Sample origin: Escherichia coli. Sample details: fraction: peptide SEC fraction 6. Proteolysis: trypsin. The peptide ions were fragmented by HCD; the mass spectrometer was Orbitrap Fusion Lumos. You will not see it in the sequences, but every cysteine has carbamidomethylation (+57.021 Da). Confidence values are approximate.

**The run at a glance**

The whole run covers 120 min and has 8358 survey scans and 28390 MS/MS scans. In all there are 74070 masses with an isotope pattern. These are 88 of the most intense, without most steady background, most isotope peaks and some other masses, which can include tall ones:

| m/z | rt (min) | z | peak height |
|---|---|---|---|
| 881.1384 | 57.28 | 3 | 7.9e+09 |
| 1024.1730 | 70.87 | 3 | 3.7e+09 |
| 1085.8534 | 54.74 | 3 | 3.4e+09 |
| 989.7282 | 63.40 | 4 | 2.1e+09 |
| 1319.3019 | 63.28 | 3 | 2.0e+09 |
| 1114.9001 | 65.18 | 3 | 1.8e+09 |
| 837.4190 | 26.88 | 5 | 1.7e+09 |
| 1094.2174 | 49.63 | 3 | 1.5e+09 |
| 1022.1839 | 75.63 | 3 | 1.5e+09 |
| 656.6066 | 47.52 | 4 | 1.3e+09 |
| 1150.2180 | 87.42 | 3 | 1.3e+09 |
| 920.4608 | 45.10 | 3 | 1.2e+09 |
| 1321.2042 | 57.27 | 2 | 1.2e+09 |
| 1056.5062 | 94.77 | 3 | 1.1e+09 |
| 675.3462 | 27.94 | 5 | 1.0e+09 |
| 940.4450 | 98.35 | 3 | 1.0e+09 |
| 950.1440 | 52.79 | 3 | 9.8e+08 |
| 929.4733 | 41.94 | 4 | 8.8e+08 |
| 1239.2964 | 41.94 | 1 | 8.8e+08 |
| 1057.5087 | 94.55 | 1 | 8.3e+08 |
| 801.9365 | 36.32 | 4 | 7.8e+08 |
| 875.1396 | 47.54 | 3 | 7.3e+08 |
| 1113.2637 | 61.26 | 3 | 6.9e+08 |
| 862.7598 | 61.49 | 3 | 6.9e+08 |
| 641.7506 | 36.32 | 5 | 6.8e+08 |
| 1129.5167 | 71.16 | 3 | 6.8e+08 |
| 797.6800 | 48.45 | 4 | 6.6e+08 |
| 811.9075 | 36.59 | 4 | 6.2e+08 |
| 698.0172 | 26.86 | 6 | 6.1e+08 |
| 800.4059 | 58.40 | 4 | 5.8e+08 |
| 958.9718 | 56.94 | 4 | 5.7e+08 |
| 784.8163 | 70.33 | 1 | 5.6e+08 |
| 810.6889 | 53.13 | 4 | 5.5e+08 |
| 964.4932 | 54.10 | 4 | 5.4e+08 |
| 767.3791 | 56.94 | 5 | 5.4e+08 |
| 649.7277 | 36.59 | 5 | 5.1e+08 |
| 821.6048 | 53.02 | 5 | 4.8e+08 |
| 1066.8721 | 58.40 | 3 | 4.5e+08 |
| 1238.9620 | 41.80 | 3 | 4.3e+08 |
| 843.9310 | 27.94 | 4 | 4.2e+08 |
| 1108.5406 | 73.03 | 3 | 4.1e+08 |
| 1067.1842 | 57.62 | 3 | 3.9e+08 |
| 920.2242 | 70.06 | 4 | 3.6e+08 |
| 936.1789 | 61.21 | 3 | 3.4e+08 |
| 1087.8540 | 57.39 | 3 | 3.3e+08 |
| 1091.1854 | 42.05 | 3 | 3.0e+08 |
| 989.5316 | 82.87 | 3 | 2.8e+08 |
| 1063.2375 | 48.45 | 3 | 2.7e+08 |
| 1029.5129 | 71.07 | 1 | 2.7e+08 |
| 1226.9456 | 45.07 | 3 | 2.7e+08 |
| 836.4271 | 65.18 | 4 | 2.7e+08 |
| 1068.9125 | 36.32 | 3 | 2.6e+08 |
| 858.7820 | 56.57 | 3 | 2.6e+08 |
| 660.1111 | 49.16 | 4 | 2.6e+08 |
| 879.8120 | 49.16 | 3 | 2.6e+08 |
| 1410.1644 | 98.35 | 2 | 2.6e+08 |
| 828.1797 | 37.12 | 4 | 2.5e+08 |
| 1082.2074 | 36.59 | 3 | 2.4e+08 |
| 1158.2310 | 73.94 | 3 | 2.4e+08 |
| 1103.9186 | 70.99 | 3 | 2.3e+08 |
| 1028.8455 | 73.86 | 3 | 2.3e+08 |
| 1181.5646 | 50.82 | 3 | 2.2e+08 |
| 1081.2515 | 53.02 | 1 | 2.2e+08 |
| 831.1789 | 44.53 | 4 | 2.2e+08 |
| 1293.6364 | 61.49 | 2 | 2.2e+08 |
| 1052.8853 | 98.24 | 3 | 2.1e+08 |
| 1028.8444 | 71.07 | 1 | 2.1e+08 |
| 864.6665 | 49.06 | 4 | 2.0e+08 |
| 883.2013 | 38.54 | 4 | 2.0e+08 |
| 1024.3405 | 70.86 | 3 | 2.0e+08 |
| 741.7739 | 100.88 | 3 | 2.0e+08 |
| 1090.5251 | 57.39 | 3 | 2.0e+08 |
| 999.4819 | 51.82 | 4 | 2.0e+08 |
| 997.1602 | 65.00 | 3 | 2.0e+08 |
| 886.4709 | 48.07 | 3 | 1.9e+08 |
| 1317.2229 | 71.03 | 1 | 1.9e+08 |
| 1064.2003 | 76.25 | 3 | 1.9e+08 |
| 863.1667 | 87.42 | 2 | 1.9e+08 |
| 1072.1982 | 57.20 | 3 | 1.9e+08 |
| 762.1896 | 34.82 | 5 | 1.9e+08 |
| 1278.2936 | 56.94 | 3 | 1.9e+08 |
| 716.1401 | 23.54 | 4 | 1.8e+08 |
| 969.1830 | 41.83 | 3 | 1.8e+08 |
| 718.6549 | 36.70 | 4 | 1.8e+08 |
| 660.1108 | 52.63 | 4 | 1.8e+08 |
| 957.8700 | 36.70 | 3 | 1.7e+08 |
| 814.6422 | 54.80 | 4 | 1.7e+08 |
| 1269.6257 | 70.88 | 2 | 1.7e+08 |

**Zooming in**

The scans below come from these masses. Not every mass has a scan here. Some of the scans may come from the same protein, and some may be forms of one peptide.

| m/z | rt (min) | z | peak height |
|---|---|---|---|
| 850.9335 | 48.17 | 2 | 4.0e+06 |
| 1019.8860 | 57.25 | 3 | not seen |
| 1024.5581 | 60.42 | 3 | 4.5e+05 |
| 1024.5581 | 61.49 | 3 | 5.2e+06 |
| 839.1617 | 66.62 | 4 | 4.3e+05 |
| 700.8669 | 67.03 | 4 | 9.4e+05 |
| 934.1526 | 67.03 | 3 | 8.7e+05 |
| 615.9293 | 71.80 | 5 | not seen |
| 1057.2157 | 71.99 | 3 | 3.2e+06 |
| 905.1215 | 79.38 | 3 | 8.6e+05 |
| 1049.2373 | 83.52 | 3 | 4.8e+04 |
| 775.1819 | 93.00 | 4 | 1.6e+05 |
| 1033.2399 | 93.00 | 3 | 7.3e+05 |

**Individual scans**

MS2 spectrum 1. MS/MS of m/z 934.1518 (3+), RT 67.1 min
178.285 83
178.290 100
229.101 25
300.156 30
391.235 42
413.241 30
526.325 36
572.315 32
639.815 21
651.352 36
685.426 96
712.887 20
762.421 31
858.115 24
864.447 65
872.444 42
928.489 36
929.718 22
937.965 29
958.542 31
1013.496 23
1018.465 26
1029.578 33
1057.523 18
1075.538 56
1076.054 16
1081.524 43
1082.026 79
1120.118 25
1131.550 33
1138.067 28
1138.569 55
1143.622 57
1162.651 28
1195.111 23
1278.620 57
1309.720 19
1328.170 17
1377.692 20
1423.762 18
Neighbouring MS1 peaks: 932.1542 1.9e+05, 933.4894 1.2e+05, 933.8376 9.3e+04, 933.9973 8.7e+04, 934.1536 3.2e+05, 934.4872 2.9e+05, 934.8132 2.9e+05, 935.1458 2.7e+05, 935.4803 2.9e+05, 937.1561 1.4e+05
Fragment assignments: 1082.026 y18²⁺ iso1, 1278.620 y10, 1138.569 y19²⁺ iso1, 1081.524 y18²⁺, 391.235 y3, 651.352 y5, 526.325 b5, 1131.550 y9, 413.241 b4, 300.156 b3, 1162.651 b11, 1138.067 y19²⁺, 1018.465 y8, 858.115 y22³⁺, 639.815 y10²⁺, 1377.692 y11, 1309.720 b12, 1423.762 b13
Peptide: LDALLIHSGELFNVFLDDHPYPFK
How sure: 99%
Alternative assignments: -

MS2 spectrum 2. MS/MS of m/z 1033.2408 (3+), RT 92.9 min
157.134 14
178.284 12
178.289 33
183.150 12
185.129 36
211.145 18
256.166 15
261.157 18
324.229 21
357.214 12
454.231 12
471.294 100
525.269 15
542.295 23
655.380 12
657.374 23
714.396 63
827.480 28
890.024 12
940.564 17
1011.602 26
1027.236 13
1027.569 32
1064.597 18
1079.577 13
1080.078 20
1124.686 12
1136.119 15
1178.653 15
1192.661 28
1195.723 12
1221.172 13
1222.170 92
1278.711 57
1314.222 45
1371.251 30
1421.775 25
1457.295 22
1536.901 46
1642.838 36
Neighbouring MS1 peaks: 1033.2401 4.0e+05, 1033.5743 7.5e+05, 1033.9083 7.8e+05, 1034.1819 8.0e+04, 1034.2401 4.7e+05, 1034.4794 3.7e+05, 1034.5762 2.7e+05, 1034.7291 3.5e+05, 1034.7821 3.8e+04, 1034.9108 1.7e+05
Fragment assignments: 471.294 y4, 1222.170 y23²⁺, 714.396 y6, 1278.711 y24²⁺, 1536.901 y14, 1314.222 b26²⁺, 185.129 b2, 1027.569 precursor-NH3³⁺, 1371.251 y26²⁺, 827.480 y7, 1192.661 b24²⁺, 1011.602 y9, 1421.775 y27²⁺, 542.295 b6, 657.374 y5, 1457.295 y28²⁺, 1080.078 b22²⁺ iso1, 211.145 int. PI, 261.157 y2, 1064.597 y20²⁺, 940.564 y8, 525.269 b6-NH3, 1136.119 b23²⁺, 256.166 b3, 1178.653 y22²⁺, 157.134 a2, 1221.172 b25²⁺, 1079.577 b22²⁺, 1027.236 precursor-H2O³⁺, 655.380 b7, 890.024 y17²⁺, 1195.723 y11, 183.150 int. PI-CO, 357.214 b4, 454.231 b5-NH3, 1124.686 y10
Peptide: IAATNAISDIFAMGGKPIMAIAILGWPINK
How sure: 99%
Alternative assignments: -

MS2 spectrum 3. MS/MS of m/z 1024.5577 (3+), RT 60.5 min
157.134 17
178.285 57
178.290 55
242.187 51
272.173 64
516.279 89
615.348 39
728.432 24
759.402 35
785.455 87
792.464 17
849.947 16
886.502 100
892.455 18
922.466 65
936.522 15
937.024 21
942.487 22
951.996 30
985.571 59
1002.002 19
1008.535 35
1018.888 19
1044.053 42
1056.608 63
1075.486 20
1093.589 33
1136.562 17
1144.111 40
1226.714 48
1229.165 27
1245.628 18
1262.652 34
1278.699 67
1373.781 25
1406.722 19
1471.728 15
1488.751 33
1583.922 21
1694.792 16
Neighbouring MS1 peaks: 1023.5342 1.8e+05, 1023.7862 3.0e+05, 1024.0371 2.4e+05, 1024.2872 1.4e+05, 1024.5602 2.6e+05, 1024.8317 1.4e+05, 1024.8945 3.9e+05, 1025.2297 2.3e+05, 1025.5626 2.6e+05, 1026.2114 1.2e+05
Fragment assignments: 886.502 y8, 516.279 y4, 785.455 y7, 1278.699 b27²⁺, 1056.608 y10, 985.571 y9, 1226.714 y12, 1044.053 b22²⁺, 1144.111 b24²⁺, 615.348 y5, 1008.535 b21²⁺, 1262.652 b14, 1093.589 b23²⁺, 1488.751 b16, 951.996 b20²⁺, 1229.165 b26²⁺, 1373.781 y13, 728.432 y6, 1583.922 y15, 1018.888 precursor-NH3³⁺, 1245.628 b14-NH3, 792.464 y15²⁺, 849.947 b18²⁺, 1471.728 b16-NH3
Peptide: QAGIALAGGHSIDAPEPIFGLAVTGIVPTE[Methyl]R
How sure: 35%
Alternative assignments: -

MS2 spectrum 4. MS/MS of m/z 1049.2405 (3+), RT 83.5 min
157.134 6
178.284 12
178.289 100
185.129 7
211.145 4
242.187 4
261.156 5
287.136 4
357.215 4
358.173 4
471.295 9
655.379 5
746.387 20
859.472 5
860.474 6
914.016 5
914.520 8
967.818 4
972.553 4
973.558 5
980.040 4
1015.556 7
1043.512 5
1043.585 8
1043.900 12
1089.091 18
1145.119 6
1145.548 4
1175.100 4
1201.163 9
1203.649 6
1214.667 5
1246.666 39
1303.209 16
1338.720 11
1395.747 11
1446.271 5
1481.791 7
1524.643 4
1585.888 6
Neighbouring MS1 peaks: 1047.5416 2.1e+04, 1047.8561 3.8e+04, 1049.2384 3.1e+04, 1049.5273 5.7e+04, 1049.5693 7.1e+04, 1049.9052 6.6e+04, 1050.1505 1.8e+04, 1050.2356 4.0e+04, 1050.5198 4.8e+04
Fragment assignments: 746.387 y6, 471.295 y4, 914.520 y17²⁺ iso1, 1043.585 y9, 185.129 b2, 1145.119 y21²⁺, 157.134 a2, 859.472 y7, 914.016 y17²⁺, 261.156 y2, 655.379 b7, 973.558 y8 iso1, 358.173 int. AATN, 287.136 int. ATN, 972.553 y8, 357.215 b4
Peptide: IAATNAISDIFAMGGKPIM[Oxidation]AIAILGW[Dioxidation]PINK
How sure: 35%
Alternative assignments: -

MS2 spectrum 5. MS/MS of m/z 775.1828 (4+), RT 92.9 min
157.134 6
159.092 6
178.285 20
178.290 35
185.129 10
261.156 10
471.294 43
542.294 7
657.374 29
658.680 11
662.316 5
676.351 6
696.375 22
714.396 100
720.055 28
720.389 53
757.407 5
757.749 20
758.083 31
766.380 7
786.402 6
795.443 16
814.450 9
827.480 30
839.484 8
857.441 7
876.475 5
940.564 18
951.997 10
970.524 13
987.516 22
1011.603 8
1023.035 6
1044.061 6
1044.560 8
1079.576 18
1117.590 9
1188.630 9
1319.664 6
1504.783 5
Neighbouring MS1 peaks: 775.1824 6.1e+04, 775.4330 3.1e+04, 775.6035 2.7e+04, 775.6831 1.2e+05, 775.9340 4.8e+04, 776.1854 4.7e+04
Same neutral mass as scan 2, at another charge and at about the same time. Recurring here: that scan's b22²⁺, y2, y4, y5, y6, y7, y8 and y9.
Fragment assignments: 714.396 y6, 471.294 y4, 827.480 y7, 657.374 y5, 987.516 b20²⁺, 940.564 y8, 1079.576 b22²⁺, 970.524 b10, 185.129 b2, 951.997 b19²⁺, 261.156 y2, 1117.590 b11, 1188.630 b12, 1044.560 b21²⁺ iso1, 1011.603 y9, 857.441 b9, 542.294 b6, 157.134 a2, 1319.664 b13, 159.092 immonium W, 1044.061 b21²⁺
Peptide: IAATNAISDIFAMGGKPIMAIAILGWPINK
How sure: 99%
Alternative assignments: -

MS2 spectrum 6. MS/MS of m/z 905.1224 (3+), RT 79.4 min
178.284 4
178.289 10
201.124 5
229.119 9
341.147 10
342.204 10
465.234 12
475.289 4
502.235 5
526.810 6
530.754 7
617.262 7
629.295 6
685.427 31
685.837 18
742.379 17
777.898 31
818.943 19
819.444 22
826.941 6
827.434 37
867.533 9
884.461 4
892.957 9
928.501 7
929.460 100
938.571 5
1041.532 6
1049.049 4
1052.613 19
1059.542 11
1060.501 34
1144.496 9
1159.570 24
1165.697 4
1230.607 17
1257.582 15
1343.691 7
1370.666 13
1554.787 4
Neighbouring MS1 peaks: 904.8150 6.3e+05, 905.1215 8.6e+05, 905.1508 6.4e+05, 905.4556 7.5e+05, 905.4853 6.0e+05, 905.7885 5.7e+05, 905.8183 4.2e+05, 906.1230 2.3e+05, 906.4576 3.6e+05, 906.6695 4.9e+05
Fragment assignments: 929.460 y8, 1060.501 y9, 1159.570 y10, 1230.607 y11, 1257.582 b12, 1370.666 b13, 465.234 y8²⁺, 341.147 int. DPQ, 342.204 b3, 1144.496 b11, 229.119 b2, 617.262 b5, 530.754 y9²⁺, 1343.691 y12, 502.235 b4, 201.124 a2, 1554.787 b15, 1049.049 y20²⁺
Peptide: DLLCDPQTSGGLLLAVMPEAE[Methyl]NEVK
How sure: 15%
Alternative assignments: DLLCDPQTSGGLLLAVMPEAENE[Methyl]VK (prob. 15%); DLLCDPQTSGGLLLAVMPE[Methyl]AENEVK (prob. 10%)

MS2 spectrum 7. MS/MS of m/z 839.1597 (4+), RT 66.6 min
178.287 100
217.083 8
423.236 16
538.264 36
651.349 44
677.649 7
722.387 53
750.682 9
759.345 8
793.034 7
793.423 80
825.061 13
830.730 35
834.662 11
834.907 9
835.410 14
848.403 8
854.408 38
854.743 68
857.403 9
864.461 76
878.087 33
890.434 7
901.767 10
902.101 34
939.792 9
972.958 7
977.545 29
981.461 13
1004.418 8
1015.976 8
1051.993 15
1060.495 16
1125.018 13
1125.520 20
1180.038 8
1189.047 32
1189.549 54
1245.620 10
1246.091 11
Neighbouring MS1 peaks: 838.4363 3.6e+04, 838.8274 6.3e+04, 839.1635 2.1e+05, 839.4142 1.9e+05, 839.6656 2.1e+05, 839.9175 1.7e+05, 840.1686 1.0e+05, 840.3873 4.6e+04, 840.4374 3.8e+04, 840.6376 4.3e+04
Fragment assignments: 793.423 y7, 864.461 y8, 1189.549 b22²⁺ iso1, 722.387 y6, 651.349 y5, 538.264 y4, 1189.047 b22²⁺, 977.545 y9, 1125.520 b21²⁺ iso1, 423.236 y3, 1060.495 b20²⁺, 1051.993 b20-NH3²⁺, 1125.018 b21²⁺, 981.461 b18²⁺, 834.662 precursor-H2O⁴⁺, 857.403 b16²⁺, 834.907 precursor-NH3⁴⁺, 217.083 b2, 1004.418 b10, 1180.038 b22-H2O²⁺, 848.403 b16-H2O²⁺, 1015.976 b19-H2O²⁺, 759.345 b14²⁺
Peptide: TDTSDADGQIVEERPVTFSAEQLAAALDTFR
How sure: 90%
Alternative assignments: -

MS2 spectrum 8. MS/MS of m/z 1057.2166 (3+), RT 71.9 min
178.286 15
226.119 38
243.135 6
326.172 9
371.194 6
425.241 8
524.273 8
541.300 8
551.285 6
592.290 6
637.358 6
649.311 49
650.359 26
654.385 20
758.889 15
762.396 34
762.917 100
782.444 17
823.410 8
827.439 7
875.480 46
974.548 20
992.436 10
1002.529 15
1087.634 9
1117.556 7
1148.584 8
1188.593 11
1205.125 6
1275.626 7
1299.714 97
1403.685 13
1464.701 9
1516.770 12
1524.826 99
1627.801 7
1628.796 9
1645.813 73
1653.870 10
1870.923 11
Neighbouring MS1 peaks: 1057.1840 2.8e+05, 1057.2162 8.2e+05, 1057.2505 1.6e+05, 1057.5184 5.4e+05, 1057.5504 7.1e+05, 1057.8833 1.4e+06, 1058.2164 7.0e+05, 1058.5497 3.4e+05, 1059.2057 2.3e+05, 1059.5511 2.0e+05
Fragment assignments: 762.917 y14²⁺, 1524.826 y14, 1299.714 y12, 1645.813 b15, 649.311 y6, 875.480 y8, 226.119 int. PQ, 762.396 y7, 650.359 y12²⁺, 974.548 y9, 654.385 b6, 782.444 b7, 1002.529 b9, 1403.685 b13, 1516.770 b14, 1188.593 b11, 1870.923 b17, 1653.870 y15, 1087.634 y10, 326.172 int. PDL, 1628.796 b15-NH3, 541.300 b5, 524.273 b5-NH3, 425.241 int. PDLV, 1117.556 b10, 1627.801 b15-H2O, 827.439 y15²⁺, 1275.626 b12, 592.290 y5, 637.358 b6-NH3, 371.194 int. QLE, 243.135 int. IE, 551.285 int. PQPDL
Peptide: QGIELIQGYDASQLEPQPDLVIIGNAMTR
How sure: 99%
Alternative assignments: -

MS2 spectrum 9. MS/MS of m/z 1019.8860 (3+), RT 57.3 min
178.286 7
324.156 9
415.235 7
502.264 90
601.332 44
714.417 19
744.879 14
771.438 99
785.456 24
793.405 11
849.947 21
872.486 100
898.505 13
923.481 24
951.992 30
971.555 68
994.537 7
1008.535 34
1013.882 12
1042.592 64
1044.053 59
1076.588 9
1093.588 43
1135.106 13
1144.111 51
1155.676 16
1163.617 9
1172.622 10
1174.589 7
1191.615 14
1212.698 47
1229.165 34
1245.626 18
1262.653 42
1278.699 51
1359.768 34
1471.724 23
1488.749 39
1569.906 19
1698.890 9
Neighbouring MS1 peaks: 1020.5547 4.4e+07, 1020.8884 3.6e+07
Fragment assignments: 872.486 y8, 771.438 y7, 502.264 y4, 971.555 y9, 1042.592 y10, 1044.053 b22²⁺, 1278.699 b27²⁺, 1144.111 b24²⁺, 1212.698 y12, 601.332 y5, 1093.588 b23²⁺, 1262.653 b14, 1488.749 b16, 1229.165 b26²⁺, 1008.535 b21²⁺, 1359.768 y13, 951.992 b20²⁺, 923.481 b19²⁺, 785.456 y15²⁺, 1471.724 b16-NH3, 849.947 b18²⁺, 714.417 y6, 1569.906 y15, 1245.626 b14-NH3, 1155.676 y11, 1191.615 b13, 744.879 b16²⁺, 898.505 y17²⁺, 1135.106 b24-H2O²⁺, 1013.882 precursor-H2O³⁺, 793.405 b17²⁺, 1172.622 b25²⁺, 1076.588 b12, 1163.617 b25-H2O²⁺, 324.156 int. PEP, 1698.890 b18, 1174.589 b13-NH3, 415.235 int. PIFG
Peptide: QAGIALAGGHSIDAPEPIFGLAVTGIVPTER
How sure: 99%
Alternative assignments: -

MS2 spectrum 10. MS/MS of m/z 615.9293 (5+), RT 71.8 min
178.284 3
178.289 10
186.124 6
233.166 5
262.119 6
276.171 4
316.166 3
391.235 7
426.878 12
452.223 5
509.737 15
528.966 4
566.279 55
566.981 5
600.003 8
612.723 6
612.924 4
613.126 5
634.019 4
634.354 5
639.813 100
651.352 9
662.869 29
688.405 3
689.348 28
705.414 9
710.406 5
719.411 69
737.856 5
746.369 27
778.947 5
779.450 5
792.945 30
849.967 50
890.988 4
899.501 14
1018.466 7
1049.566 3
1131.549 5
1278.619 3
Against scan 1, this peptide measures about 275.18 Da heavier. The peaks in common include scan 1's y3, y5, y8, y9, y10 and y10²⁺. Shifted by that mass: scan 1's b4 to 688.405 (b6 here).
Fragment assignments: 639.813 y10²⁺, 719.411 b13²⁺, 566.279 y9²⁺, 849.967 b15²⁺, 792.945 b14²⁺, 662.869 b12²⁺, 689.348 y11²⁺, 746.369 y12²⁺, 509.737 y8²⁺, 899.501 b16²⁺, 426.878 y10³⁺, 651.352 y5, 600.003 b16³⁺, 391.235 y3, 1018.466 y8, 262.119 int. FN, 186.124 b3-H2O²⁺, 737.856 y12-NH3²⁺, 566.981 b15³⁺, 1131.549 y9, 710.406 b13-H2O²⁺, 452.223 y7²⁺, 890.988 b16-NH3²⁺, 276.171 b2, 528.966 b14³⁺, 688.405 b6, 1278.619 y10
Peptide: FKLDALLIHSGELFNVFLDDHPYPFK
How sure: 90%
Alternative assignments: -

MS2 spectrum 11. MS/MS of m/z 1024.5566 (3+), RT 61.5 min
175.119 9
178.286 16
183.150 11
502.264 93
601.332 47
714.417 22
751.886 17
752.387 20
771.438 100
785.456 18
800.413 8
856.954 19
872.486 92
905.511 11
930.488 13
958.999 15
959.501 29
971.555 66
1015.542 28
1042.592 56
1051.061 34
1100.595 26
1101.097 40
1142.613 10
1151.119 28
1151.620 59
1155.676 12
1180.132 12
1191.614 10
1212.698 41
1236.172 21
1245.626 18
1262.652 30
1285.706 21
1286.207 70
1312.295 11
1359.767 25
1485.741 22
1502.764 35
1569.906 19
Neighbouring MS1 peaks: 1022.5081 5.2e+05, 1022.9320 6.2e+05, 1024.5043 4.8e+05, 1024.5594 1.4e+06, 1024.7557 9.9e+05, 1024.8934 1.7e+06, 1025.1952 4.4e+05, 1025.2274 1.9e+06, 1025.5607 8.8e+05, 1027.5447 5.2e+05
Against scan 9, this peptide measures about 14.01 Da heavier. The peaks in common include scan 9's y8, y9, y10, y11, y12, y13, y15 and y15²⁺. Moved by the same mass, divided by the ion's charge: that scan's b16 to 1502.764, b16²⁺ to 751.886, b17²⁺ to 800.413, b18²⁺ to 856.954, b19²⁺ to 930.488.
Fragment assignments: 771.438 y7, 502.264 y4, 872.486 y8, 971.555 y9, 1151.620 b24²⁺ iso1, 1042.592 y10, 601.332 y5, 1212.698 y12, 1101.097 b23²⁺ iso1, 1502.764 b16, 1051.061 b22²⁺, 1262.652 b14, 959.501 b20²⁺ iso1, 1015.542 b21²⁺, 1151.119 b24²⁺, 1100.595 b23²⁺, 1359.767 y13, 1485.741 b16-NH3, 714.417 y6, 1285.706 b27²⁺, 1236.172 b26²⁺, 752.387 b16²⁺ iso1, 856.954 b18²⁺, 1569.906 y15, 785.456 y15²⁺, 1245.626 b14-NH3, 751.886 b16²⁺, 958.999 b20²⁺, 930.488 b19²⁺, 1155.676 y11, 905.511 y17²⁺, 1142.613 b24-NH3²⁺, 1191.614 b13, 175.119 y1, 800.413 b17²⁺
Peptide: QAGIALAGGHSIDAPE[Methyl]PIFGLAVTGIVPTER
How sure: 85%
Alternative assignments: -

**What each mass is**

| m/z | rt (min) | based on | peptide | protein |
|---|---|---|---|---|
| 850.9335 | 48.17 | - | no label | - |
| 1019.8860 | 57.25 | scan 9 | QAGIALAGGHSIDAPEPIFGLAVTGIVPTER | selD |
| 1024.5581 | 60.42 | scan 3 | QAGIALAGGHSIDAPEPIFGLAVTGIVPTE[Methyl]R (only a guess) | selD, if the peptide is right |
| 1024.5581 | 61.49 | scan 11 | QAGIALAGGHSIDAPE[Methyl]PIFGLAVTGIVPTER | selD |
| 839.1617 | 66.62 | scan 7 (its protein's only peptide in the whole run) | TDTSDADGQIVEERPVTFSAEQLAAALDTFR | truB (rests on one peptide) |
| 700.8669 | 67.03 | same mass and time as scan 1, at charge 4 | LDALLIHSGELFNVFLDDHPYPFK | pepQ |
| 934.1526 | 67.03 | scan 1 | LDALLIHSGELFNVFLDDHPYPFK | pepQ |
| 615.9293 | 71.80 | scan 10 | FKLDALLIHSGELFNVFLDDHPYPFK | pepQ |
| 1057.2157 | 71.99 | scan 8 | QGIELIQGYDASQLEPQPDLVIIGNAMTR | mpl |
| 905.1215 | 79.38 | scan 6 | DLLCDPQTSGGLLLAVMPEAE[Methyl]NEVK (only a guess) | selD, if the peptide is right |
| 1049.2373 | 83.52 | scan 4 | IAATNAISDIFAMGGKPIM[Oxidation]AIAILGW[Dioxidation]PINK (only a guess) | selD, if the peptide is right |
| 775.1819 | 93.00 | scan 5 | IAATNAISDIFAMGGKPIMAIAILGWPINK | selD |
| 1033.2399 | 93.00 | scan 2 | IAATNAISDIFAMGGKPIMAIAILGWPINK | selD |

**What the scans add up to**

- Scans 1 and 10: 2 peptides of Xaa-Pro dipeptidase (pepQ, Q8X8I1). These scans cover residues 26-51 of its 443 residues.
- Scans 2, 5, 9 and 11: 2 peptides of Selenide, water dikinase (selD, P66794). These scans cover residues 83-112 and 131-161 of its 347 residues. Scans 3, 4 and 6 may belong here too.